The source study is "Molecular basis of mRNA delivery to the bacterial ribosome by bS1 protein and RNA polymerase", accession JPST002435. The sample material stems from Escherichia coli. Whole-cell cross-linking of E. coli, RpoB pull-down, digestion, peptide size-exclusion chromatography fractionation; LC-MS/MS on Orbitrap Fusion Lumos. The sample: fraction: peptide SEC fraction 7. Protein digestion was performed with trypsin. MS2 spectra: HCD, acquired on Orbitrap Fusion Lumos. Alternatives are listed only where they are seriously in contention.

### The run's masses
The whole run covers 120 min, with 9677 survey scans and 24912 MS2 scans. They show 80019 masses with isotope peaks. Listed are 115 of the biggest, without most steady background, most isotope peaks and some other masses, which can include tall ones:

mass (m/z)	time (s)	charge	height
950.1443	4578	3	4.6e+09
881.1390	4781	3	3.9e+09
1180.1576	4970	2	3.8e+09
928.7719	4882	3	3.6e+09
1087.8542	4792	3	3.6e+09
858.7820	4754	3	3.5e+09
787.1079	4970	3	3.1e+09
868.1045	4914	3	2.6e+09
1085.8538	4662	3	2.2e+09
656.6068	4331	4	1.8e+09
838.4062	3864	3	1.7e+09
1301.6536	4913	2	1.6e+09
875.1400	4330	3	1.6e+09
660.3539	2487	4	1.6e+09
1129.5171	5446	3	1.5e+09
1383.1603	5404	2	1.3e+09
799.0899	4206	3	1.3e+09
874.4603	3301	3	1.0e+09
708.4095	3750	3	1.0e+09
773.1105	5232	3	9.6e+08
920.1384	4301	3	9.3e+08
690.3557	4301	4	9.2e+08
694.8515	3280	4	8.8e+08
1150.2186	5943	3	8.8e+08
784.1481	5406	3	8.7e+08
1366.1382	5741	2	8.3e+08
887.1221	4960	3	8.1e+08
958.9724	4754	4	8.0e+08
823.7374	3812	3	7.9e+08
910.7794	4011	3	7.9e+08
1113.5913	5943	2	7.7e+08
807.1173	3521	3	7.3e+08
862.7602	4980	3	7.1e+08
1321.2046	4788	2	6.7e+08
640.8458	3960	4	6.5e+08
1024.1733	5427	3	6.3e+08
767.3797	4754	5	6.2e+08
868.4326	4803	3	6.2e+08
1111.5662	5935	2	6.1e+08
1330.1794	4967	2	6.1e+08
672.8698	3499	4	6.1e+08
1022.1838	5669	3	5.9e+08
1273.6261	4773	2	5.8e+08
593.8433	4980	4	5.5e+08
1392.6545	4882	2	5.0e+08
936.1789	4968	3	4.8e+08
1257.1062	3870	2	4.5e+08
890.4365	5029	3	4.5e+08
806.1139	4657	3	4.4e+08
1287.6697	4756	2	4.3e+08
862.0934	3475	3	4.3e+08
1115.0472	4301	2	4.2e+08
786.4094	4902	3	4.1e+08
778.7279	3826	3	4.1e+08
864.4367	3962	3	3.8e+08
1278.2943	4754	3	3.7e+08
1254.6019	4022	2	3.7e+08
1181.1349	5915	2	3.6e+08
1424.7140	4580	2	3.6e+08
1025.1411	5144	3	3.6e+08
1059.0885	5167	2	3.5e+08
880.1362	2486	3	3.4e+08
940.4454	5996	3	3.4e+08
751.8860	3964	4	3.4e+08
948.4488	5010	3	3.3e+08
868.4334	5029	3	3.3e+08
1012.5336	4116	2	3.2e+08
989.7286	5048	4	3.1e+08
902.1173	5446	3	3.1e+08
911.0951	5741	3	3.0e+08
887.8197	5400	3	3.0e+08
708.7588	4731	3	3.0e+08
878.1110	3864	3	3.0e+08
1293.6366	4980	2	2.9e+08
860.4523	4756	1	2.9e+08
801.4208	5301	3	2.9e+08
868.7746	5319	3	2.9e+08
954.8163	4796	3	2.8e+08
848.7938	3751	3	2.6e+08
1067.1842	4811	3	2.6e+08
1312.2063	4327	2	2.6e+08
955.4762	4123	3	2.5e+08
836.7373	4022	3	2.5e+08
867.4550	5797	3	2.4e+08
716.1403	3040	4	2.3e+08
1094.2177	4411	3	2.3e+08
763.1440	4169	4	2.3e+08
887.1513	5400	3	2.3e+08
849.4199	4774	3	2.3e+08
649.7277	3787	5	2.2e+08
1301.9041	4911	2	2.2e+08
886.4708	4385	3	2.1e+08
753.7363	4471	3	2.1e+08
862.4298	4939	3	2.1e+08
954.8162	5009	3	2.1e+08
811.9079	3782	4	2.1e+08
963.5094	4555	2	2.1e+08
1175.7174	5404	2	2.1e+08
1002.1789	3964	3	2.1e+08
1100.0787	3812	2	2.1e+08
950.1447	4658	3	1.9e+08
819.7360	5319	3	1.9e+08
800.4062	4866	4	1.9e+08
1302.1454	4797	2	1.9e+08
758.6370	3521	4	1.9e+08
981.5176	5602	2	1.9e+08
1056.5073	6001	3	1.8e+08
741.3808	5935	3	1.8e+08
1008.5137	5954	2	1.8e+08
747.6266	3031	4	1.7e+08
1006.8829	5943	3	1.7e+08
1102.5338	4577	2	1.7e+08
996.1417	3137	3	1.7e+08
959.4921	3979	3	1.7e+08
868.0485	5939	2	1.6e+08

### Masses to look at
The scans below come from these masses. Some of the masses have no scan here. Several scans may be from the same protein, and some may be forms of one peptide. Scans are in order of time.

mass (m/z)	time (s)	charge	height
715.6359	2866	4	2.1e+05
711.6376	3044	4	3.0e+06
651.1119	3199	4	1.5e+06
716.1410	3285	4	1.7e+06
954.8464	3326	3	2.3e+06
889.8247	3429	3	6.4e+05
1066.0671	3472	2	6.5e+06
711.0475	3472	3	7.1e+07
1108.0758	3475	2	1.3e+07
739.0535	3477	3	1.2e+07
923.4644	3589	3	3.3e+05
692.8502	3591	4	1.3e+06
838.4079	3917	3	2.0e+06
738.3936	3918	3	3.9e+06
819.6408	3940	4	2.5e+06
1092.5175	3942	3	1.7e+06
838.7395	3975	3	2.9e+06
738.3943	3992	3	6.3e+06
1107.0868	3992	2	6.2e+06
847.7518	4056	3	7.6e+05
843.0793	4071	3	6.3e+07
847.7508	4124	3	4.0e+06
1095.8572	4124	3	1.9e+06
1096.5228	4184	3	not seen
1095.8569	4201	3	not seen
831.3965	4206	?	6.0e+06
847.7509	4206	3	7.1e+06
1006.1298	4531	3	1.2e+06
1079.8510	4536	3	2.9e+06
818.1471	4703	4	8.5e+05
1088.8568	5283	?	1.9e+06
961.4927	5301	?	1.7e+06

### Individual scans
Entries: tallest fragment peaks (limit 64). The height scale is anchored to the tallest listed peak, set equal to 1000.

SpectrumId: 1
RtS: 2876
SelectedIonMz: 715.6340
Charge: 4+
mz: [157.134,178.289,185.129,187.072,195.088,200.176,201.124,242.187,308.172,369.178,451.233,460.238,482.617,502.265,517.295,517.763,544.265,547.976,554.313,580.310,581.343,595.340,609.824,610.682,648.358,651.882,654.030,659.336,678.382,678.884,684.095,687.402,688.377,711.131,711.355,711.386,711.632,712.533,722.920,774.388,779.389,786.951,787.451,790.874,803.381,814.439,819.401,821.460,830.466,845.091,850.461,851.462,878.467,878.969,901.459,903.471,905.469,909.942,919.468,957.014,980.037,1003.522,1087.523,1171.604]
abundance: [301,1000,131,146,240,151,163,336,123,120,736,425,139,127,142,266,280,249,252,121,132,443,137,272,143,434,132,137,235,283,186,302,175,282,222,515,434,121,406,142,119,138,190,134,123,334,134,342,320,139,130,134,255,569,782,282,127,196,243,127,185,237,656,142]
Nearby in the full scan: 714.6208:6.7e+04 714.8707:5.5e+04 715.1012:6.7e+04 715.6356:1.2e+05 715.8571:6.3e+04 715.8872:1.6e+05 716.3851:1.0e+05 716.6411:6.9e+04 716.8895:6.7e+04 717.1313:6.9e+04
Top candidate: GHIINKGEAIGVIAAQSIGEPGTQLT(-h2o)M(ox)R
Estimated probability: 0.15
Lower-ranked matches: GHIINKGEAIGVIAAQSIGEPGT(-h2o)QLTM(ox)R (confidence 0.15); GHIINKGEAIGVIAAQSIGEP(ox)GTQLT(-h2o)MR (confidence 0.05); another sequence or form (confidence 0.65)
Protein: DNA-directed RNA polymerase subunit beta' (rpoC, P0A8T8), if the peptide is right
Fragment matches, taking the likeliest candidate:
internal AI-CO	157.134
internal AI	185.129
internal GE	187.072
b2+	195.088
internal SI	201.124
b3+	308.172
y8++	451.233
b10++	517.295
y10++	544.265
internal PGTQLT(-h2o)	580.310
b12++	595.340
b19+++	610.682
b13++	651.882
b14-NH3++	678.884
b14++	687.402
precursor-H2O++++	711.131
precursor-NH3++++	711.386
precursor-NH3++++ iso1	711.632
b15++	722.920
y15++	779.389
b16++	786.951
b16++ iso1	787.451
b17-H2O++	821.460
b17++	830.466
y25+++	851.462
y8+	901.459
b9-NH3+	903.471
y18-NH3++	905.469
b20++	980.037
y10+	1087.523

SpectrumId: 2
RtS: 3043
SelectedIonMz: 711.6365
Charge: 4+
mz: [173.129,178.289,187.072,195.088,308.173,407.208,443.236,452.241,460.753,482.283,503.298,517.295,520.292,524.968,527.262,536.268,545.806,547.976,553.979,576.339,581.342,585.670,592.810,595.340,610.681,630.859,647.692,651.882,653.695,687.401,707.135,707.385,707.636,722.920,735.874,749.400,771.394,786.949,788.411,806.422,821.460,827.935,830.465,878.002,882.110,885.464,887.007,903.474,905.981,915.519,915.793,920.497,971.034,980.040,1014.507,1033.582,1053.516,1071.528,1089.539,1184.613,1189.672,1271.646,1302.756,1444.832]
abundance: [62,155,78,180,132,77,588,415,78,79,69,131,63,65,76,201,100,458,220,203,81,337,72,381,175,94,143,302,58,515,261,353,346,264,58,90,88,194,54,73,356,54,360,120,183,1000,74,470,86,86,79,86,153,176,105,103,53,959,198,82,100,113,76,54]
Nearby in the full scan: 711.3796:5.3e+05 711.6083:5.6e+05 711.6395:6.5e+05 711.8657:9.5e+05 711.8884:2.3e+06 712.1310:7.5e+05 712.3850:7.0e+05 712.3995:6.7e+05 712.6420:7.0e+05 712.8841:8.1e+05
Top candidate: no peptide assigned

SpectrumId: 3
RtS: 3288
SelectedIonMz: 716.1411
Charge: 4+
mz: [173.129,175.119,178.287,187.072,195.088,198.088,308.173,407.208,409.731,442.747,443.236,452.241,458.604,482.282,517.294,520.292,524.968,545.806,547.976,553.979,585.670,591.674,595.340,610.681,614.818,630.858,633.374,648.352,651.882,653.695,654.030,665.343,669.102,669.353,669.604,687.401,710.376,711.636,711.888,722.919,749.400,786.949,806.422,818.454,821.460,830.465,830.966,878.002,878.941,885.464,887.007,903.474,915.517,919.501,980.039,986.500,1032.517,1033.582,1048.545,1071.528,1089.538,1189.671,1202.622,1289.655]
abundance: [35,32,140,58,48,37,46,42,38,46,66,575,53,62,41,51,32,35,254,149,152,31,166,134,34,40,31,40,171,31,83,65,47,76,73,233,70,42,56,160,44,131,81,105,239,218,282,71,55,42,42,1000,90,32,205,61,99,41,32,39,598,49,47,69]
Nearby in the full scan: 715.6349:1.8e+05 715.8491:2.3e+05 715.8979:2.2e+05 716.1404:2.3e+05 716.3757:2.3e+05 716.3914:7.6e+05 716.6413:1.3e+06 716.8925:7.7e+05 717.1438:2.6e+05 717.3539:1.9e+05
Top candidate: GHIINKGEAIGVIAAQSIGEPGTQLTMR
Estimated probability: 0.99
Protein: DNA-directed RNA polymerase subunit beta' (rpoC, P0A8T8)
Fragment matches:
y1+	175.119
internal GE	187.072
b2+	195.088
b3+	308.173
y3+	407.208
y8-H2O++	443.236
y8++	452.241
b14+++	458.604
b15+++	482.282
b10++	517.294
y4+	520.292
b16+++	524.968
b11++	545.806
b17+++	553.979
b18+++	591.674
b12++	595.340
b19+++	610.681
y5+	648.352
b13++	651.882
b20+++	653.695
b14++	687.401
precursor-H2O++++	711.636
precursor-NH3++++	711.888
b15++	722.919
y6+	749.400
b16++	786.949
y7+	806.422
b17-H2O++	821.460
b17++	830.465
b17++ iso1	830.966
b18-H2O++	878.002
y8-H2O+	885.464
b18++	887.007
y8+	903.474
b19++	915.517
b20++	980.039
y9+	1032.517
b10+	1033.582
y10-H2O+	1071.528
y10+	1089.538
b12+	1189.671
y11+	1202.622
y12+	1289.655

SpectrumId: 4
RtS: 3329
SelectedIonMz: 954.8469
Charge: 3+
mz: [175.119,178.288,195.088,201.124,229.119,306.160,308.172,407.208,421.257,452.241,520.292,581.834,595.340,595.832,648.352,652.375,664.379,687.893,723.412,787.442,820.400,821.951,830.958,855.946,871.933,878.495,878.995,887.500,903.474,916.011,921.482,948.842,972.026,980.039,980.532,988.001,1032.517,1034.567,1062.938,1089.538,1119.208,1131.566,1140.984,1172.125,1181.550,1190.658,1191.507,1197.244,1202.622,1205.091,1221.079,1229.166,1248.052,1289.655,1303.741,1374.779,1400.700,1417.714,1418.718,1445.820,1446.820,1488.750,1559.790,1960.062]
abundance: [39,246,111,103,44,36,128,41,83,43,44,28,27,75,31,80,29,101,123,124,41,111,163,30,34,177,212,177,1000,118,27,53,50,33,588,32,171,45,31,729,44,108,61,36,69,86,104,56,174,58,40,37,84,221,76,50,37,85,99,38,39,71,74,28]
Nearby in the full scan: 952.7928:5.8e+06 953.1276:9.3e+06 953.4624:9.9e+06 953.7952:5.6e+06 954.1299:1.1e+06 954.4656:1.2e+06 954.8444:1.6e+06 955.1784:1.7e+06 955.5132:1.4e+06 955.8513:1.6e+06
Compared with scan 3, this peptide measures about 0.98 Da heavier. Recurring here: that scan's y4+, y5+, y8+, y8++, y9+, y10+, y11+ and y12+. Shifted by that mass, divided by the ion's charge: that scan's b10+ to 1034.567, b12+ to 1190.658, b12++ to 595.832, b13++ to 652.375, b14++ to 687.893.
Top candidate: GHIIN(deam)KGEAIGVIAAQSIGEPGTQLTMR
Estimated probability: 0.98
Protein: DNA-directed RNA polymerase subunit beta' (rpoC, P0A8T8)
Fragment matches:
y1+	175.119
b2+	195.088
internal SI	201.124
internal IN(deam)	229.119
y2+	306.160
b3+	308.172
y3+	407.208
b4+	421.257
y8++	452.241
y4+	520.292
b12++	595.832
y5+	648.352
b13++	652.375
b6+	664.379
b14++	687.893
b15++	723.412
b16++	787.442
b17-H2O++	821.951
b17++	830.958
b18-H2O++	878.495
b18-H2O++ iso1	878.995
b18++	887.500
y8+	903.474
b19++	916.011
b9+	921.482
precursor-H2O+++	948.842
b20-NH3++	972.026
b20++	980.532
y9+	1032.517
b10+	1034.567
y10+	1089.538
b24++	1172.125
b12+	1190.658
y11+	1202.622
y12+	1289.655
b13+	1303.741
b14+	1374.779
y13-NH3+	1400.700
y13+	1417.714
y13+ iso1	1418.718
b15+	1445.820
b15+ iso1	1446.820
y14+	1488.750
y15+	1559.790
b20+	1960.062

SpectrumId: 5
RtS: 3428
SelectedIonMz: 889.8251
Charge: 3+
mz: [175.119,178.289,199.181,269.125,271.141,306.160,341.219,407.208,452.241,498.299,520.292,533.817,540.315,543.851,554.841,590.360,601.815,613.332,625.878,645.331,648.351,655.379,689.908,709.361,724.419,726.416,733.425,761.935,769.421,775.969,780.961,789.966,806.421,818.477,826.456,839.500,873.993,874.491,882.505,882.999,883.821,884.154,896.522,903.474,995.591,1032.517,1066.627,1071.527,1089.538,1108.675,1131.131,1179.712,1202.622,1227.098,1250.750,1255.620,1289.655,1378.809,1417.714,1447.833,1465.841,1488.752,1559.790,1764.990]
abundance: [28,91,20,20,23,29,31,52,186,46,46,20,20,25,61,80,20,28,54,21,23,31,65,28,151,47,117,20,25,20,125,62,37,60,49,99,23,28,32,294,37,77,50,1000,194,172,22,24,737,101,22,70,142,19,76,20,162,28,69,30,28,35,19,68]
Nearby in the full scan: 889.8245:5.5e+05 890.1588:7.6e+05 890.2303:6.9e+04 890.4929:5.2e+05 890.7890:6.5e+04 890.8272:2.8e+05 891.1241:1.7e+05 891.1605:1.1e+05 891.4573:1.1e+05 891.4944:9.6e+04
Relative to scan 3, the neutral mass is about 194.08 Da lighter. Shared peaks include that scan's y5+, y7+, y8+, y8++, y9+, y10+, y11+ and y12+. Shifted by that mass, divided by the ion's charge: that scan's b10+ to 839.500 (b8+ here), b12+ to 995.591 (b10+ here), b12++ to 498.299 (b10++ here), b13++ to 554.841 (b11++ here), b14++ to 590.360 (b12++ here).
Top candidate: IINKGEAIGVIAAQSIGEPGTQLTMR
Estimated probability: 0.99
Protein: DNA-directed RNA polymerase subunit beta' (rpoC, P0A8T8)
Fragment matches:
y1+	175.119
a2+	199.181
internal AAQ	271.141
y2+	306.160
b3+	341.219
y3+	407.208
y8++	452.241
b10++	498.299
y4+	520.292
b11++	554.841
b12++	590.360
y11++	601.815
b13++	625.878
y12++	645.331
y5+	648.351
b6+	655.379
b14++	689.908
y13++	709.361
b15-H2O++	724.419
b7+	726.416
b15++	733.425
b16-H2O++	780.961
b16++	789.966
y7+	806.421
b17++	818.477
b8+	839.500
b18-H2O++	873.993
b18-NH3++	874.491
b18++	882.999
precursor-H2O+++	883.821
precursor-NH3+++	884.154
b9+	896.522
y8+	903.474
b10+	995.591
y9+	1032.517
y10-H2O+	1071.527
y10+	1089.538
b11+	1108.675
b23++	1131.131
b12+	1179.712
y11+	1202.622
b13+	1250.750
y12+	1289.655
b14+	1378.809
y13+	1417.714
b15-H2O+	1447.833
b15+	1465.841
y14+	1488.752
y15+	1559.790
b18+	1764.990

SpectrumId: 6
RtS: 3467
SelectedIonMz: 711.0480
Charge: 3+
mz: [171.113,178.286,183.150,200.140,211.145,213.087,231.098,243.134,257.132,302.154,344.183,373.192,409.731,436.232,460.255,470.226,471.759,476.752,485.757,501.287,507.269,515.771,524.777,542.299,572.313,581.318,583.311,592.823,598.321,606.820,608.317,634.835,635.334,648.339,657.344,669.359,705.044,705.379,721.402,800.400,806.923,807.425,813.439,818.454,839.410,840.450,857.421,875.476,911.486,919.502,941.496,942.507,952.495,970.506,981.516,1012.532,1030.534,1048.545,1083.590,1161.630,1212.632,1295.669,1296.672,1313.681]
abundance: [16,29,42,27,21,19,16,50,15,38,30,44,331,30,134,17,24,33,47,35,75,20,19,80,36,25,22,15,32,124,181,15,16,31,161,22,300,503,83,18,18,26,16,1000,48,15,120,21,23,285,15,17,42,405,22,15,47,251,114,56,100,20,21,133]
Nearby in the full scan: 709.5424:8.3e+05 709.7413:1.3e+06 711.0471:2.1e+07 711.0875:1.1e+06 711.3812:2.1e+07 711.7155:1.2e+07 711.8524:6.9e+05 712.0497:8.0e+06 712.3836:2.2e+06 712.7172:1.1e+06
Top candidate: GLMAKPDGSIIETPITANFR
Estimated probability: 0.99
Protein: DNA-directed RNA polymerase subunit beta' (rpoC, P0A8T8)
Fragment matches:
b2+	171.113
internal PI-CO	183.150
internal AK	200.140
internal PI	211.145
internal PD	213.087
internal ET	231.098
internal IE	243.134
b3+	302.154
internal IET	344.183
b4+	373.192
y7++	409.731
y3+	436.232
y8++	460.255
internal PDGSI	470.226
b10-H2O++	476.752
b10++	485.757
b5+	501.287
y4+	507.269
y9-H2O++	515.771
y9++	524.777
b11++	542.299
y10-H2O++	572.313
y10++	581.318
internal PDGSII	583.311
b12++	606.820
y5+	608.317
b13-H2O++	648.339
b13++	657.344
precursor-H2O+++	705.044
precursor-NH3+++	705.379
y6+	721.402
y15-H2O++	806.923
y15-H2O++ iso1	807.425
y7+	818.454
b9-H2O+	839.410
b9+	857.421
y8+	919.502
a10+	942.507
b10-H2O+	952.495
b10+	970.506
y9-H2O+	1030.534
y9+	1048.545
b11+	1083.590
y10+	1161.630
b12+	1212.632
b13-H2O+	1295.669
b13-H2O+ iso1	1296.672
b13+	1313.681

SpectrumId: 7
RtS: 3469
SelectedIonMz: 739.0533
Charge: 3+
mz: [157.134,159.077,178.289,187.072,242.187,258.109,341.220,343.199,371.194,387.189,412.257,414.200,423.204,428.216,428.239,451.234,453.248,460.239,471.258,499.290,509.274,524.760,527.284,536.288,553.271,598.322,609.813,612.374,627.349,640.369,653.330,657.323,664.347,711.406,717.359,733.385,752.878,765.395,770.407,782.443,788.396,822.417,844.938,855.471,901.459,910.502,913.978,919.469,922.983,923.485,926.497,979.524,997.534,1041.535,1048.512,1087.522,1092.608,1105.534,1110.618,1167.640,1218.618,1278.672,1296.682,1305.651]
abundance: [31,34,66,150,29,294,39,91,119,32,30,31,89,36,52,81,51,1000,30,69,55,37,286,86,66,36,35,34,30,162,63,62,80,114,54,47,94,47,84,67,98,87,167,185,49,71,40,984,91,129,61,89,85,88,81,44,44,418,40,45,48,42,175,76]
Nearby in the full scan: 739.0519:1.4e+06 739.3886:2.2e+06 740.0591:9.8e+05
Top candidate: GEAIGVIAAQSIGEPGTQLTM(ox)R
Estimated probability: 0.99
Protein: DNA-directed RNA polymerase subunit beta' (rpoC, P0A8T8)
Fragment matches:
a2+	159.077
b2+	187.072
b3+	258.109
internal AIGV	341.220
a4+	343.199
b4+	371.194
internal SIGE	387.189
y3+	423.204
b5+	428.216
y8-CH4SO++	428.239
y8-H2O++	451.234
y8++	460.239
a6+	499.290
b6-H2O+	509.274
y9++	524.760
b6+	527.284
y4+	536.288
y10++	553.271
internal PGTQLT	598.322
y11++	609.813
a7+	612.374
b7+	640.369
y12++	653.330
y5+	664.347
b8+	711.406
y13++	717.359
precursor-NH3+++	733.385
y14++	752.878
y6+	765.395
b9+	782.443
y15++	788.396
y7+	822.417
y16++	844.938
y8-CH4SO+	855.471
y8-H2O+	901.459
b10+	910.502
y18-H2O++	913.978
y8+	919.469
y18++	922.983
y18++ iso1	923.485
y19++	979.524
b11+	997.534
y10-CH4SO+	1041.535
y9+	1048.512
y10-H2O+	1087.522
b12-H2O+	1092.608
y10+	1105.534
b12+	1110.618
b13+	1167.640
y11+	1218.618
b14-H2O+	1278.672
b14+	1296.682
y12+	1305.651

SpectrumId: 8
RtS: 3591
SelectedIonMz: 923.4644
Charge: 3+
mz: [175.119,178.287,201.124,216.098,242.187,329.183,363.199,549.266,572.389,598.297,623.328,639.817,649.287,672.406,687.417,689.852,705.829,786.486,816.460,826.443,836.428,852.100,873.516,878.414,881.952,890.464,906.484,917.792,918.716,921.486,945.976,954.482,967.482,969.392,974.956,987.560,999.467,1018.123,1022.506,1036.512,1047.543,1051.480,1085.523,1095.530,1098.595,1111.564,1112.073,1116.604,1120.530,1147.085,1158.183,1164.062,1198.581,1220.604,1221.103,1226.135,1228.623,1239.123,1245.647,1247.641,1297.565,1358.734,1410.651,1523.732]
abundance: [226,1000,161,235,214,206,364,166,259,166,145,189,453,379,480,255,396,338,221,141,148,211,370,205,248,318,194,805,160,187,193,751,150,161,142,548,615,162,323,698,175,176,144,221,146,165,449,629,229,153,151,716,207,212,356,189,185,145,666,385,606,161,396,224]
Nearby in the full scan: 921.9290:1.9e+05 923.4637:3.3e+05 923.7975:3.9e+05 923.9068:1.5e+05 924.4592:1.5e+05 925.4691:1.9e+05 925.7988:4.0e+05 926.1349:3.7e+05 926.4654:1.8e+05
Top candidate: NTLLHEQWC(cam)DLLEENSVDAVKVR
Estimated probability: 0.99
Protein: DNA-directed RNA polymerase subunit beta' (rpoC, P0A8T8)
Fragment matches:
y1+	175.119
b2+	216.098
b3+	329.183
y5+	572.389
y11++	623.328
b10++	649.287
y6+	687.417
b11++	705.829
y7+	786.486
b7+	836.428
y8+	873.516
precursor-NH3+++	917.792
y9+	987.560
b8+	1022.506
y18++	1095.530
y10-H2O+	1098.595
y10+	1116.604
y19++	1164.062
y20++	1220.604
y20++ iso1	1221.103
y11-NH3+	1228.623
y11+	1245.647
b10+	1297.565
y12+	1358.734
b11+	1410.651
b12+	1523.732

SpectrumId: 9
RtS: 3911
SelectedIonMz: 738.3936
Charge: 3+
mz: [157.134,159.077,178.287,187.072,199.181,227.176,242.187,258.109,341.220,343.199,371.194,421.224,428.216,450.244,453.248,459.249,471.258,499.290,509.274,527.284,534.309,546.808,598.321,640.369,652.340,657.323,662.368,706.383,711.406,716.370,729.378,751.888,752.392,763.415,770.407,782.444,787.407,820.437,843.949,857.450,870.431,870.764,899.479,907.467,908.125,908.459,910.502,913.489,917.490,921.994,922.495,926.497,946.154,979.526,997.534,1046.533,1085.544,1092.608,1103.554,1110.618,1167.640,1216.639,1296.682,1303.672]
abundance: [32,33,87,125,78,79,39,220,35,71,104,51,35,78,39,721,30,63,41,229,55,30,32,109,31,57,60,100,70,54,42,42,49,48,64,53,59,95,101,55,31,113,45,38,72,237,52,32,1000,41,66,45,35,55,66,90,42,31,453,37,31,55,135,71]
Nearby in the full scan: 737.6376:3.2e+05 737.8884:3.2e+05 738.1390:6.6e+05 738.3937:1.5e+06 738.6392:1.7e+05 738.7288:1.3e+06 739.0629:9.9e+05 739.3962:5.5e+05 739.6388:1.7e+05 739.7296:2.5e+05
Compared with scan 7, this peptide measures about 1.98 Da lighter. The peaks in common include scan 7's b7+, b8+, b9+, b10+, b11+, b12+, b13+ and b14+. Shifted by that mass: scan 7's y3+ to 421.224, y4+ to 534.309, y5+ to 662.368, y6+ to 763.415, y7+ to 820.437.
Top candidate: GEAIGVIAAQSIGEPGTQLTMR(me)
Estimated probability: 0.85
Lower-ranked matches: another sequence or form (confidence 0.15)
Protein: DNA-directed RNA polymerase subunit beta' (rpoC, P0A8T8)
Fragment matches:
a2+	159.077
b2+	187.072
b3+	258.109
internal AIGV	341.220
a4+	343.199
b4+	371.194
y3+	421.224
b5+	428.216
y8-H2O++	450.244
y8++	459.249
a6+	499.290
b6-H2O+	509.274
b6+	527.284
y4+	534.309
internal PGTQLT	598.321
b7+	640.369
y12++	652.340
y5+	662.368
b8+	711.406
y13++	716.370
y14++	751.888
y14++ iso1	752.392
y6+	763.415
b9+	782.444
y15++	787.407
y7+	820.437
y16++	843.949
y8-H2O+	899.479
b10+	910.502
y18-NH3++	913.489
y8+	917.490
y18++	921.994
y18++ iso1	922.495
b11-H2O+	979.526
b11+	997.534
y9+	1046.533
y10-H2O+	1085.544
b12-H2O+	1092.608
y10+	1103.554
b12+	1110.618
b13+	1167.640
y11+	1216.639
b14+	1296.682
y12+	1303.672

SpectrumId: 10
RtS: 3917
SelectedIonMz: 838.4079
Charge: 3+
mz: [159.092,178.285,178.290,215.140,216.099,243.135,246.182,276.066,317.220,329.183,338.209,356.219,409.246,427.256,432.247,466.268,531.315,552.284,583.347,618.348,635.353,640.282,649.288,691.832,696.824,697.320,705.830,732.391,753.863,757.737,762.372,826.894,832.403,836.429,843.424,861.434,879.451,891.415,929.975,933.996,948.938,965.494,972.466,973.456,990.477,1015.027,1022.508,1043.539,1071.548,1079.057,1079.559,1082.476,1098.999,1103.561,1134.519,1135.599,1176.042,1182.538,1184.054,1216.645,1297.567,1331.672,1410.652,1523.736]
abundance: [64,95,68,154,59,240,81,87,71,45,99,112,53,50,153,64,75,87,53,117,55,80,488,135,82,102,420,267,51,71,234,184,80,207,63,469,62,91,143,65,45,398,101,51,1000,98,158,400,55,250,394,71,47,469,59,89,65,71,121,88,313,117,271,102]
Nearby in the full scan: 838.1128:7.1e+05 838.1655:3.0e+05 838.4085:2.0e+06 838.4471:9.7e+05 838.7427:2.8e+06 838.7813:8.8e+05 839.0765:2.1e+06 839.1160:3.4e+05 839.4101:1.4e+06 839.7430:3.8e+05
Relative to scan 8, this peptide measures about 255.17 Da lighter. Recurring here: scan 8's b3+, b7+, b8+, b10+, b10++, b11+, b11++ and b12+. Moved by the same mass: that scan's y5+ to 317.220 (y3+ here), y6+ to 432.247 (y4+ here), y7+ to 531.315 (y5+ here), y8+ to 618.348 (y6+ here), y9+ to 732.391 (y7+ here).
Top candidate: NTLLHEQWC(cam)DLLEENSVDAVK
Estimated probability: 0.99
Protein: DNA-directed RNA polymerase subunit beta' (rpoC, P0A8T8)
Fragment matches:
immonium W	159.092
internal TL	215.140
b2+	216.099
internal LE	243.135
y2+	246.182
internal C(cam)D	276.066
y3+	317.220
b3+	329.183
internal LLE-H2O	338.209
internal LLE	356.219
y4+	432.247
y5+	531.315
y10++	552.284
y6+	618.348
b10-H2O++	640.282
b10++	649.288
b11-H2O++	696.824
b11-NH3++	697.320
b11++	705.830
y7+	732.391
b12-NH3++	753.863
b12++	762.372
b13++	826.894
precursor-H2O+++	832.403
b7+	836.429
y8-H2O+	843.424
y8+	861.434
b14++	891.415
y9-H2O+	972.466
y9-NH3+	973.456
y9+	990.477
b8+	1022.508
b18++	1098.999
y10+	1103.561
b19++	1134.519
b9+	1182.538
b20++	1184.054
y11+	1216.645
b10+	1297.567
y12+	1331.672
b11+	1410.652
b12+	1523.736

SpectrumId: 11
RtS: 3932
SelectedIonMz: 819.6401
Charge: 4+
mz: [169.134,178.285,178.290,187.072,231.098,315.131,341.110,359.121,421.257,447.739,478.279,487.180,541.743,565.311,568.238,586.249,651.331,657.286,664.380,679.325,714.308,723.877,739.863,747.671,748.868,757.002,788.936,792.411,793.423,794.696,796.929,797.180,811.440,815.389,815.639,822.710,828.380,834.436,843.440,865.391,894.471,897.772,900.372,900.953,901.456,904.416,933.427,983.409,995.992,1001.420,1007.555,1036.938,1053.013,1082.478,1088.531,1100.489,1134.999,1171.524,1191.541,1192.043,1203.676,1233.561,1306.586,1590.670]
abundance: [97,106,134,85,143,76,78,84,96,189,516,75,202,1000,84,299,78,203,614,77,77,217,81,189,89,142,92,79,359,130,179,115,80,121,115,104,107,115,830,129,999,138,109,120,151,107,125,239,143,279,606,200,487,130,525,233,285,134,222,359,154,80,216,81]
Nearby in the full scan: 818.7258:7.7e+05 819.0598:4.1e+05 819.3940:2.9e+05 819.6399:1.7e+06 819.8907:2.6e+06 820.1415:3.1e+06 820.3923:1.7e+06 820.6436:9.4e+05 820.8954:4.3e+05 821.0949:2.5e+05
Top candidate: GDGEQVAGGETVANW(kyn)DPHTM(ox)PVITEVSGFVR
Estimated probability: 0.85
Lower-ranked matches: another sequence or form (confidence 0.15)
Protein: DNA-directed RNA polymerase subunit beta' (rpoC, P0A8T8)
Fragment matches:
internal GE	187.072
internal ET	231.098
internal GEQ	315.131
b4-H2O+	341.110
b4+	359.121
y3+	421.257
y8++	447.739
y4+	478.279
b5+	487.180
y5+	565.311
b6-H2O+	568.238
b6+	586.249
b7+	657.286
y6+	664.380
internal PHTM(ox)PV	679.325
b8+	714.308
y7+	793.423
y15-CH4SO++	811.440
precursor-NH3++++	815.389
precursor-NH3++++ iso1	815.639
y15-H2O++	834.436
y15++	843.440
y8+	894.471
b10+	900.372
y16++	900.953
y16++ iso1	901.456
b11-H2O+	983.409
y17++	995.992
b11+	1001.420
y9+	1007.555
b20++	1036.938
y18++	1053.013
b12-H2O+	1082.478
y19++	1088.531
b12+	1100.489
b22++	1134.999
b13+	1171.524
b23++	1191.541
b23++ iso1	1192.043
y11+	1203.676
b24-NH3++	1233.561
b25++	1306.586
b16+	1590.670

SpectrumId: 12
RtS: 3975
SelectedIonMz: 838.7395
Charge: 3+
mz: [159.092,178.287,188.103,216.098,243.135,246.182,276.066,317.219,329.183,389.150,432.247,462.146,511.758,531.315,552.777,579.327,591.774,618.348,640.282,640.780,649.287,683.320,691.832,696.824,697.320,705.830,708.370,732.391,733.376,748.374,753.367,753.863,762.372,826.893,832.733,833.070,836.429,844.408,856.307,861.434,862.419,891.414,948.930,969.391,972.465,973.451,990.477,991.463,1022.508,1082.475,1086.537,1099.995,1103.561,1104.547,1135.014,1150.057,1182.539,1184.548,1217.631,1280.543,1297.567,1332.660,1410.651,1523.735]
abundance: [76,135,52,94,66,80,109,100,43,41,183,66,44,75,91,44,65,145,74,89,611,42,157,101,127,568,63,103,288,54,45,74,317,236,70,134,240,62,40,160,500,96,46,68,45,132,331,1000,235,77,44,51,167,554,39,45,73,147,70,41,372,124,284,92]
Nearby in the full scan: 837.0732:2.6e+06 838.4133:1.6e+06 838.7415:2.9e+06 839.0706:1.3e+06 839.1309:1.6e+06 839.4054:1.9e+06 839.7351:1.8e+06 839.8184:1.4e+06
Compared with scan 10, the neutral mass is about 0.99 Da heavier. The peaks in common include scan 10's b12++, b13++, b14++, y2+, y3+, y4+, y5+ and y6+. Shifted by that mass, divided by the ion's charge: that scan's b19++ to 1135.014, b20++ to 1184.548, y7+ to 733.376, y8+ to 862.419, y9+ to 991.463.
Top candidate: NTLLHEQWC(cam)DLLEEN(deam)SVDAVK
Estimated probability: 0.90
Protein: DNA-directed RNA polymerase subunit beta' (rpoC, P0A8T8)
Fragment matches:
immonium W	159.092
a2+	188.103
b2+	216.098
internal LE	243.135
y2+	246.182
internal C(cam)D	276.066
y3+	317.219
b3+	329.183
internal C(cam)DL	389.150
y4+	432.247
internal WC(cam)D	462.146
b8++	511.758
y5+	531.315
y10++	552.777
b5+	579.327
b9++	591.774
y6+	618.348
b10-H2O++	640.282
b10-NH3++	640.780
b10++	649.287
b11-H2O++	696.824
b11-NH3++	697.320
b11++	705.830
b6+	708.370
y7+	733.376
b12-H2O++	753.367
b12-NH3++	753.863
b12++	762.372
b13++	826.893
precursor-H2O+++	832.733
precursor-H2O+++ iso1	833.070
b7+	836.429
y8-H2O+	844.408
y8+	862.419
b14++	891.414
b15++	948.930
y9-H2O+	973.451
y9+	991.463
b8+	1022.508
y10-H2O+	1086.537
y10+	1104.547
b19++	1135.014
y19++	1150.057
b9+	1182.539
b20++	1184.548
y11+	1217.631
b10-NH3+	1280.543
b10+	1297.567
y12+	1332.660
b11+	1410.651
b12+	1523.735

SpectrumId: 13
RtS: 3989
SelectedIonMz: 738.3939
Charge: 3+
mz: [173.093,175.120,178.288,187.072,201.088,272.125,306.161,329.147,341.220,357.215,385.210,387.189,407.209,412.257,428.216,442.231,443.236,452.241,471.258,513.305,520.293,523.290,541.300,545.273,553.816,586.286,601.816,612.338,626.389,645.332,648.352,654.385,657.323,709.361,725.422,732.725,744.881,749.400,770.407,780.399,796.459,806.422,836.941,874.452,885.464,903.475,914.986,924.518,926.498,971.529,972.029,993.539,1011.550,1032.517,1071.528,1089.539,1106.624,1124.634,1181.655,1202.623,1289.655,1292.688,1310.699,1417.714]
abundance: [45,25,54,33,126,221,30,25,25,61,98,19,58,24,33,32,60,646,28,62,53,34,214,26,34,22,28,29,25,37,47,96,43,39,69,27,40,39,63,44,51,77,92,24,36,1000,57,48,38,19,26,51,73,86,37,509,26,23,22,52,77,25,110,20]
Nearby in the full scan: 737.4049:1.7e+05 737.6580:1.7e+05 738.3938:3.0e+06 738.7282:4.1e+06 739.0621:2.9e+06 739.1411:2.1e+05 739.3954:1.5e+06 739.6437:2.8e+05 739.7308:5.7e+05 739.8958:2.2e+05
Compared with scan 5, the neutral mass is about 454.29 Da lighter. Recurring here: that scan's y9+, y10+, y11+, y11++, y12+, y12++, y13+ and y13++. Shifted by that mass: that scan's b6+ to 201.088 (b2+ here), b7+ to 272.125 (b3+ here), b8+ to 385.210 (b4+ here), b9+ to 442.231 (b5+ here), b10+ to 541.300 (b6+ here).
Top candidate: GE(me)AIGVIAAQSIGEPGTQLTMR
Estimated probability: 0.85
Lower-ranked matches: another sequence or form (confidence 0.15)
Protein: DNA-directed RNA polymerase subunit beta' (rpoC, P0A8T8)
Fragment matches:
a2+	173.093
y1+	175.120
internal GE	187.072
b2+	201.088
b3+	272.125
y2+	306.161
internal AIGV	341.220
a4+	357.215
b4+	385.210
internal SIGE	387.189
y3+	407.209
b5+	442.231
y8-H2O++	443.236
y8++	452.241
a6+	513.305
y4+	520.293
b6-H2O+	523.290
b6+	541.300
y10++	545.273
y11++	601.816
a7+	626.389
y12++	645.332
y5+	648.352
b7+	654.385
y13++	709.361
b8+	725.422
precursor-NH3+++	732.725
y14++	744.881
y6+	749.400
y15++	780.399
b9+	796.459
y7+	806.422
y16++	836.941
y8-H2O+	885.464
y8+	903.475
y18++	914.986
b10+	924.518
y19++	971.529
y19++ iso1	972.029
b11-H2O+	993.539
b11+	1011.550
y9+	1032.517
y10-H2O+	1071.528
y10+	1089.539
b12-H2O+	1106.624
b12+	1124.634
b13+	1181.655
y11+	1202.623
y12+	1289.655
b14-H2O+	1292.688
b14+	1310.699
y13+	1417.714

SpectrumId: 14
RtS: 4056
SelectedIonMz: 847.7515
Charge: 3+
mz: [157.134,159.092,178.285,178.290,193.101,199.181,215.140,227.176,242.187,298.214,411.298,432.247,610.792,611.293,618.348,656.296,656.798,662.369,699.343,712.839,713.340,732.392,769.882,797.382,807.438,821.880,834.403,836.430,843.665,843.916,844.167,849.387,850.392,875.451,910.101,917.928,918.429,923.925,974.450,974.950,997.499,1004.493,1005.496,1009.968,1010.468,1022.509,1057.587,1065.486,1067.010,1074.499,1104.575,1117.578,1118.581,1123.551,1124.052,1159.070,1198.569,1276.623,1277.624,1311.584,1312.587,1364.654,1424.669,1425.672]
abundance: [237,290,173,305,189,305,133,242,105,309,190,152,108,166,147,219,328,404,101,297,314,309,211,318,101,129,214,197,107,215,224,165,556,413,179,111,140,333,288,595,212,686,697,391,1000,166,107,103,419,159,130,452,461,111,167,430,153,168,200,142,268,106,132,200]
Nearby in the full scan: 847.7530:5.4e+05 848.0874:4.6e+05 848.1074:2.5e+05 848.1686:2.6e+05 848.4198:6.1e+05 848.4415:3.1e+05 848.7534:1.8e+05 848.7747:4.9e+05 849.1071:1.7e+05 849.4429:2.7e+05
Top candidate: none found

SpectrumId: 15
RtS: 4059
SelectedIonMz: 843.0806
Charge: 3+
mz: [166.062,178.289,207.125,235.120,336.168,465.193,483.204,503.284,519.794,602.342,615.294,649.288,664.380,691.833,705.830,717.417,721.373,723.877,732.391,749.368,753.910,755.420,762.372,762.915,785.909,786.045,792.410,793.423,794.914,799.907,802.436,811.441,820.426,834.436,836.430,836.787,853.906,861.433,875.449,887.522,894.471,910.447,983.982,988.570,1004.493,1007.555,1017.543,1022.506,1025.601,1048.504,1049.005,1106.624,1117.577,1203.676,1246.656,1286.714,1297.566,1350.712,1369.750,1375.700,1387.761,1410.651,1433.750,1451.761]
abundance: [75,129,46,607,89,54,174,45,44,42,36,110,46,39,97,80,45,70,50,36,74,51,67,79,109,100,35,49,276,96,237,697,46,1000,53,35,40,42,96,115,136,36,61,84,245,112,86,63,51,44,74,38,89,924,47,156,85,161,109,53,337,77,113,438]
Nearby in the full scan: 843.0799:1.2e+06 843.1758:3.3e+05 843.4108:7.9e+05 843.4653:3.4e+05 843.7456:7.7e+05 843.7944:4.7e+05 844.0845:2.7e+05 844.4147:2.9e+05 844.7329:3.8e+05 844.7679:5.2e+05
Top candidate: NTLLHEQWC(cam)DLLEE(me)NSVDAVK
Estimated probability: 0.20
Lower-ranked matches: NTLLHEQWC(cam)DLLE(me)ENSVDAVK (confidence 0.20); another sequence or form (confidence 0.60)
Protein: DNA-directed RNA polymerase subunit beta' (rpoC, P0A8T8), if the peptide is right
Fragment matches, taking the likeliest candidate:
b10++	649.288
b11++	705.830
y7+	732.391
b12++	762.372
b7+	836.430
y8+	875.449
y9+	1004.493
b8+	1022.506
b17++	1048.504
b17++ iso1	1049.005
y10+	1117.577
b10+	1297.566
b11+	1410.651

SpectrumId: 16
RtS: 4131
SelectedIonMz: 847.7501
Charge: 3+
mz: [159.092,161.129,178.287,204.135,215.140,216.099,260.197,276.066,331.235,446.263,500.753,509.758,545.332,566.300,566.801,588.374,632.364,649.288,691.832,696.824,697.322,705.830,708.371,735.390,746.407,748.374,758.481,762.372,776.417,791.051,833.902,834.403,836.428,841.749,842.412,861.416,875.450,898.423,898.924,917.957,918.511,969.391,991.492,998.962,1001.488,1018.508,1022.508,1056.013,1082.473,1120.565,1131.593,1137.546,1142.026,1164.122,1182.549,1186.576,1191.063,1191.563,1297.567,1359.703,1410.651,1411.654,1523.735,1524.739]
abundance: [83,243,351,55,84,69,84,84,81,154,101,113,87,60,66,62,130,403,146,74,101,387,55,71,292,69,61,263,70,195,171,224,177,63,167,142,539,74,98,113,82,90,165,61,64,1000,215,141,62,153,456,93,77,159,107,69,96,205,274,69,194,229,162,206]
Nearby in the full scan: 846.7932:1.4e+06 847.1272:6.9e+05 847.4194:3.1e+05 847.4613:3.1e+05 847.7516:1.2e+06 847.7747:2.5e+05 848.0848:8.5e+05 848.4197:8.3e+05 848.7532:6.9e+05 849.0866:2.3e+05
Top candidate: not identified

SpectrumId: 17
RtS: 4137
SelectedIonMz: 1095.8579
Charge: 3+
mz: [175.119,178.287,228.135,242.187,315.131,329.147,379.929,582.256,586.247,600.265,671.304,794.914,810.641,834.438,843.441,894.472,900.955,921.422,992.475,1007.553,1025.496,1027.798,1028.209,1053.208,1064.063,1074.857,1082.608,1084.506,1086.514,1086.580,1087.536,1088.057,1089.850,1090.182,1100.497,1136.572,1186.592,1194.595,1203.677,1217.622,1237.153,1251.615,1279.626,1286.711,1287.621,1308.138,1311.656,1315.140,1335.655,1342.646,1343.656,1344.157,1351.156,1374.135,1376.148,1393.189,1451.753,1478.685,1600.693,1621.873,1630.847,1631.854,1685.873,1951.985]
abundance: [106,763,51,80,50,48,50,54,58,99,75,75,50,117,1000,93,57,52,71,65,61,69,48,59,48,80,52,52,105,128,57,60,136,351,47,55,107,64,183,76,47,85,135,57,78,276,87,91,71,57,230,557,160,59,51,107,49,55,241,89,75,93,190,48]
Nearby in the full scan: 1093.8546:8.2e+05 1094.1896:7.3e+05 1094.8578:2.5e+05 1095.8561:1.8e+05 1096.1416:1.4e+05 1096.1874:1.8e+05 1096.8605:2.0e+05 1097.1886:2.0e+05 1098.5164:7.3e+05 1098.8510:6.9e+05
Top candidate: no confident match

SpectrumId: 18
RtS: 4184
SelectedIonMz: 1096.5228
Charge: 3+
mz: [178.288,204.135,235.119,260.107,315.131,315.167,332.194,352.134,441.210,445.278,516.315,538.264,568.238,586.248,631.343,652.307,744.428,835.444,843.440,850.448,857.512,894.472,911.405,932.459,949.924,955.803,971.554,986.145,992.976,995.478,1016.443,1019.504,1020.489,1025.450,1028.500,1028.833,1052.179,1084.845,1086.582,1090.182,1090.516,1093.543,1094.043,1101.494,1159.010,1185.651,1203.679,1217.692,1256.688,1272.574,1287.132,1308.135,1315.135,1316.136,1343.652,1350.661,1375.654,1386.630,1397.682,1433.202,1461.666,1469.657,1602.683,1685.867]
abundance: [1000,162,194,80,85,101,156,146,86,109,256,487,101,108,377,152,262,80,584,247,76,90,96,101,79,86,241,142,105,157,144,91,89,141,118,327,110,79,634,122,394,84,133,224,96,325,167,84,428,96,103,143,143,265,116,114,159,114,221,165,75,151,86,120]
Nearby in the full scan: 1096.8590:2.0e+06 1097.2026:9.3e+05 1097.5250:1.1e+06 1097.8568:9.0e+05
Top candidate: GDGEQVAGGETVANW(ox)DPHTM(ox)PVITEVSGFVR
Estimated probability: 0.35
Lower-ranked matches: another sequence or form (confidence 0.65)
Protein: DNA-directed RNA polymerase subunit beta' (rpoC, P0A8T8), if the peptide is right
Fragment matches:
internal GEQ	315.131
b6-H2O+	568.238
b6+	586.248
y15++	843.440
y8+	894.472
y17-H2O++	992.976
precursor-H2O+++	1090.516
y11+	1203.679
y24++	1316.136
b16+	1602.683
y15+	1685.867

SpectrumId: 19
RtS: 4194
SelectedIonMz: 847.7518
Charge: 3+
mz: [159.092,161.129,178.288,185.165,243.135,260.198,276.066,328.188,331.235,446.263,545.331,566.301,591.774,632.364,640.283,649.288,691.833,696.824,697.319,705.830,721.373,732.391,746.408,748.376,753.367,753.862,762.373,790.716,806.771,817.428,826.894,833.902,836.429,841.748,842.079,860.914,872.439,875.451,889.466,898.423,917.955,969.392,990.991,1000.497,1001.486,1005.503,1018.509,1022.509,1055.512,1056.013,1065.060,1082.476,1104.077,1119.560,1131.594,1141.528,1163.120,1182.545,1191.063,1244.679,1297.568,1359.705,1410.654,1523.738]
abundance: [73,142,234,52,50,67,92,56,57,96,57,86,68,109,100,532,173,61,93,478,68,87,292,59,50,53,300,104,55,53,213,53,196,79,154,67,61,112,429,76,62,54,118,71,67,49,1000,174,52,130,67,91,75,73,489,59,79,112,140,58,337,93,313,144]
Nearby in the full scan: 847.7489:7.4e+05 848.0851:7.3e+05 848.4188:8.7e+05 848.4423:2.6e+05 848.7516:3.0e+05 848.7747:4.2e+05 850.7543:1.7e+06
Top candidate: unassigned

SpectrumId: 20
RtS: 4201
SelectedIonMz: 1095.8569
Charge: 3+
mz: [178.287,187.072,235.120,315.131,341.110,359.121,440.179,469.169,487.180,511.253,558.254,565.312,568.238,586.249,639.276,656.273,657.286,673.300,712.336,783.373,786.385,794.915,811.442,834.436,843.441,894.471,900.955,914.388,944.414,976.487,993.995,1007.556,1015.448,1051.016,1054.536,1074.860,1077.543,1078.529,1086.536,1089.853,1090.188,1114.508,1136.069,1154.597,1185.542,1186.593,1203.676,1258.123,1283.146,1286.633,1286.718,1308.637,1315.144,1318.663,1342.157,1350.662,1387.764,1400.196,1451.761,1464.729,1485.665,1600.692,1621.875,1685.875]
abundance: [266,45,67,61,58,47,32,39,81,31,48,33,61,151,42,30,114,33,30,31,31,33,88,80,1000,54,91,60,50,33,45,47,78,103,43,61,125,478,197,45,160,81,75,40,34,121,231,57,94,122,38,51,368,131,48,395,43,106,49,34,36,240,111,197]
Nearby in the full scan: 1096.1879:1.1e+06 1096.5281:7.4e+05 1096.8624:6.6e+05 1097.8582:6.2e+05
Compared with scan 11, the neutral mass is about 10.02 Da heavier. Shared peaks include scan 11's b6+, b7+, y5+, y8+, y9+, y11+, y15++ and y16++. Shifted by that mass: that scan's b16+ to 1600.692.
Top candidate: GDGEQVAGGE(me)TVANWDPHTM(ox)PVITEVSGFVR
Estimated probability: 0.90
Protein: DNA-directed RNA polymerase subunit beta' (rpoC, P0A8T8)
Fragment matches:
internal GE	187.072
internal PH	235.120
internal GEQ	315.131
b4-H2O+	341.110
b4+	359.121
b5-H2O+	469.169
b5+	487.180
a6+	558.254
y5+	565.312
b6-H2O+	568.238
b6+	586.249
b7-H2O+	639.276
b7+	657.286
y14++	794.915
y15-CH4SO++	811.442
y15-H2O++	834.436
y15++	843.441
y8+	894.471
y16++	900.955
b10+	914.388
y17++	993.995
y9+	1007.556
y18++	1051.016
y19-CH4SO++	1054.536
y19++	1086.536
precursor-H2O+++	1089.853
precursor-NH3+++	1090.188
b12+	1114.508
y20++	1136.069
y21-CH4SO++	1154.597
b13+	1185.542
y21++	1186.593
y11+	1203.676
y22++	1258.123
y24-CH4SO++	1283.146
y23++	1286.633
y12-CH4SO+	1286.718
y24++	1315.144
y25-CH4SO++	1318.663
y25-NH3++	1342.157
y25++	1350.662
y13-CH4SO+	1387.764
y26++	1400.196
y13+	1451.761
b15+	1485.665
b16+	1600.692
y15-CH4SO+	1621.875
y15+	1685.875

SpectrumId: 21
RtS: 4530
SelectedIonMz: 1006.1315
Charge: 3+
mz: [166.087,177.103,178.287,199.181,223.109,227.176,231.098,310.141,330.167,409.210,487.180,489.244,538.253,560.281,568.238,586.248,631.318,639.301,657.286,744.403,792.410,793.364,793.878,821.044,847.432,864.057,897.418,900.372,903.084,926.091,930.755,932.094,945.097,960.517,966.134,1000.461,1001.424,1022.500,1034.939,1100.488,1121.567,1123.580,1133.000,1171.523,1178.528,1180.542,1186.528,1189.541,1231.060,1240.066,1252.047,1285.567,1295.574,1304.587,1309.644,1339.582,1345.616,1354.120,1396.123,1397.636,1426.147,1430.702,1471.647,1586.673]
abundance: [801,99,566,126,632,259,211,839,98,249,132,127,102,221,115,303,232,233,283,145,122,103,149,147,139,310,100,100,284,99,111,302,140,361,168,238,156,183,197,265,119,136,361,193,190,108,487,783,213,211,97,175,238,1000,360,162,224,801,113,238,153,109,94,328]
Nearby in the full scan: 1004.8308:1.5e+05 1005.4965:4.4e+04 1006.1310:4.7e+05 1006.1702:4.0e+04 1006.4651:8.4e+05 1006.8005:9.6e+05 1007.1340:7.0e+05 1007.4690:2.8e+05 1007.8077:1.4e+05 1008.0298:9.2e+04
Against scan 11, this peptide measures about 259.16 Da lighter. Recurring here: scan 11's b5+, b6+, b7+, b10+, b11+, b12+ and b13+.
Top candidate: GDGEQVAGGETVANWDPHTM(ox)PVITEVSGF
Estimated probability: 0.95
Protein: DNA-directed RNA polymerase subunit beta' (rpoC, P0A8T8)
Fragment matches:
y1+	166.087
y2+	223.109
internal ET	231.098
y3+	310.141
internal ETV	330.167
y4+	409.210
b5+	487.180
y5+	538.253
b6-H2O+	568.238
b6+	586.248
y6+	639.301
b7+	657.286
b10+	900.372
precursor-NH3+++	1000.461
b11+	1001.424
b20++	1034.939
b12+	1100.488
b22++	1133.000
b13+	1171.523
y22++	1180.542
b23++	1189.541
b24-H2O++	1231.060
b24++	1240.066
b14+	1285.567
b25-H2O++	1295.574
b25++	1304.587
b26-NH3++	1345.616
b26++	1354.120
b27++	1397.636
b28++	1426.147
y13+	1430.702
b15+	1471.647
b16+	1586.673

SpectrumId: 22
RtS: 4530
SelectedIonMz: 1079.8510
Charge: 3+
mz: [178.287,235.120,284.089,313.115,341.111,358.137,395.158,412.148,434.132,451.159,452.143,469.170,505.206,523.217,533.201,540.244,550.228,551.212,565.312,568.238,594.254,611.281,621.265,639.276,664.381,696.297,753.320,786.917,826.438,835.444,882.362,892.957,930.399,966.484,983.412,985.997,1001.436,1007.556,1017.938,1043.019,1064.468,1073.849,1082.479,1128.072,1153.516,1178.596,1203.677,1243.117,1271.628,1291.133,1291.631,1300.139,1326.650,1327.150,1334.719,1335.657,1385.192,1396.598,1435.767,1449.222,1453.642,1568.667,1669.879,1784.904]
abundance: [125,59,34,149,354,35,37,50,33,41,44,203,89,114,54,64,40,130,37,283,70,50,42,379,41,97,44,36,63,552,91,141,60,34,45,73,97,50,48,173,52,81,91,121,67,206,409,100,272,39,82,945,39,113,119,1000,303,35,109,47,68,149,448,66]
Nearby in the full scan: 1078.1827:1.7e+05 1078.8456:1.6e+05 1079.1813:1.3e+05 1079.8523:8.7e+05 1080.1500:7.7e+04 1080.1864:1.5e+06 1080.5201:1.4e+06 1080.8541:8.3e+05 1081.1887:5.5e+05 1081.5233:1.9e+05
Relative to scan 11, this peptide measures about 38.00 Da lighter. Shared peaks include that scan's y5+, y6+, y9+ and y11+. Shifted by that mass, divided by the ion's charge: scan 11's b20++ to 1017.938.
Top candidate: GD(-h2o)GEQVAGGETVANWDPHTMPVITEVSGFVR
Estimated probability: 0.50
Lower-ranked matches: GDGE(-h2o)QVAGGETVANWDPHTMPVITEVSGFVR (confidence 0.35)
Protein: DNA-directed RNA polymerase subunit beta' (rpoC, P0A8T8)
Fragment matches, taking the likeliest candidate:
internal PH	235.120
internal D(-h2o)GE	284.089
a4+	313.115
b4+	341.111
internal D(-h2o)GEQ	412.148
b5-H2O+	451.159
b5-NH3+	452.143
b5+	469.170
a6+	540.244
b6-H2O+	550.228
b6-NH3+	551.212
y5+	565.312
b6+	568.238
a7+	611.281
b7-H2O+	621.265
b7+	639.276
y6+	664.381
b8+	696.297
b9+	753.320
y14++	786.917
y15-H2O++	826.438
y15++	835.444
b10+	882.362
y16++	892.957
b11+	983.412
y17++	985.997
y9+	1007.556
b20++	1017.938
y18++	1043.019
b12-H2O+	1064.468
precursor-H2O+++	1073.849
b12+	1082.479
y20++	1128.072
b13+	1153.516
y21++	1178.596
y11+	1203.677
y22++	1243.117
y23++	1271.628
y24-H2O++	1291.133
y24-NH3++	1291.631
y24++	1300.139
y25-H2O++	1326.650
y25-NH3++	1327.150
y12+	1334.719
y25++	1335.657
y26++	1385.192
y13+	1435.767
y27++	1449.222
b15+	1453.642
b16+	1568.667
y15+	1669.879
y16+	1784.904

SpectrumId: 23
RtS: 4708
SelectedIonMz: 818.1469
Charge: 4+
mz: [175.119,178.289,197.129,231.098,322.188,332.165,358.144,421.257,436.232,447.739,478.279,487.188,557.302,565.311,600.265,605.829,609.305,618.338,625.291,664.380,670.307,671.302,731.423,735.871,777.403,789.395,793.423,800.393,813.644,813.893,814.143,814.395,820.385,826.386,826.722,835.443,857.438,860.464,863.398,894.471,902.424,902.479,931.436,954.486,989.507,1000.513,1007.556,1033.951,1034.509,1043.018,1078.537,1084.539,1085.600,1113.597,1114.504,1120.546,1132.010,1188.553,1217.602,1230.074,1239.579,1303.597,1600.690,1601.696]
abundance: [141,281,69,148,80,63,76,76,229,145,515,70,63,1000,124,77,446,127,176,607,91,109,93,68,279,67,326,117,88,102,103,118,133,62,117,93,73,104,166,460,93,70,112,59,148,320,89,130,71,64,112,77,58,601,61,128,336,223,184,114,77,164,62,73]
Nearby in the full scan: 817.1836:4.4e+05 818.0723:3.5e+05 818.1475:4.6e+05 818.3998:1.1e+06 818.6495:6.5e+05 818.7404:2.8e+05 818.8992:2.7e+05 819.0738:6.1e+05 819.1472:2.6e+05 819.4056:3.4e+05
Top candidate: no reliable match

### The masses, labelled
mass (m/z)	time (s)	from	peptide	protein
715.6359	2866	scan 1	GHIINKGEAIGVIAAQSIGEPGTQLT(-h2o)M(ox)R (only a guess)	rpoC, if the peptide is right
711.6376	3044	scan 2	no label	-
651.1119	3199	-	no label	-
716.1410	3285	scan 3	GHIINKGEAIGVIAAQSIGEPGTQLTMR	rpoC
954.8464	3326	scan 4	GHIIN(deam)KGEAIGVIAAQSIGEPGTQLTMR	rpoC
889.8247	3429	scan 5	IINKGEAIGVIAAQSIGEPGTQLTMR	rpoC
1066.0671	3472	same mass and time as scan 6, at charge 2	GLMAKPDGSIIETPITANFR	rpoC
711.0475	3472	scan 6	GLMAKPDGSIIETPITANFR	rpoC
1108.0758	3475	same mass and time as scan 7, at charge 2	GEAIGVIAAQSIGEPGTQLTM(ox)R	rpoC
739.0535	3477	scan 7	GEAIGVIAAQSIGEPGTQLTM(ox)R	rpoC
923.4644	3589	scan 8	NTLLHEQWC(cam)DLLEENSVDAVKVR	rpoC
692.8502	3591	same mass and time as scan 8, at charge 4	NTLLHEQWC(cam)DLLEENSVDAVKVR	rpoC
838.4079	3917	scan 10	NTLLHEQWC(cam)DLLEENSVDAVK	rpoC
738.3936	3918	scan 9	GEAIGVIAAQSIGEPGTQLTMR(me)	rpoC
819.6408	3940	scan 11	GDGEQVAGGETVANW(kyn)DPHTM(ox)PVITEVSGFVR	rpoC
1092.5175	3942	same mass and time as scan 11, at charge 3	GDGEQVAGGETVANW(kyn)DPHTM(ox)PVITEVSGFVR	rpoC
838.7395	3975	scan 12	NTLLHEQWC(cam)DLLEEN(deam)SVDAVK	rpoC
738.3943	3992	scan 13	GE(me)AIGVIAAQSIGEPGTQLTMR	rpoC
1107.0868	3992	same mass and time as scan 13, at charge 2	GE(me)AIGVIAAQSIGEPGTQLTMR	rpoC
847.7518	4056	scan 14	no label	-
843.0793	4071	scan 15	NTLLHEQWC(cam)DLLEE(me)NSVDAVK (only a guess)	rpoC, if the peptide is right
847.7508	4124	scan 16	no label	-
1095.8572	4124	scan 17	no label	-
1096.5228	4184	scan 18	GDGEQVAGGETVANW(ox)DPHTM(ox)PVITEVSGFVR (only a guess)	rpoC, if the peptide is right
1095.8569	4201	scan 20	GDGEQVAGGE(me)TVANWDPHTM(ox)PVITEVSGFVR	rpoC
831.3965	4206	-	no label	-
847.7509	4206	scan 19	no label	-
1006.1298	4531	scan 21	GDGEQVAGGETVANWDPHTM(ox)PVITEVSGF	rpoC
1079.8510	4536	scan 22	GD(-h2o)GEQVAGGETVANWDPHTMPVITEVSGFVR (site uncertain)	rpoC
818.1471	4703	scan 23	no label	-
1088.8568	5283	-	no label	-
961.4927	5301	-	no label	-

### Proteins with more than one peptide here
- Scans 3, 4, 5, 6, 7, 8, 9, 10, 11, 12, 13, 20, 21 and 22: 8 peptides of DNA-directed RNA polymerase subunit beta' (rpoC, P0A8T8). These scans cover residues 745-764, 861-883, 906-933 and 1006-1036 of its 1407 residues. Scans 1, 15 and 18 may belong here too.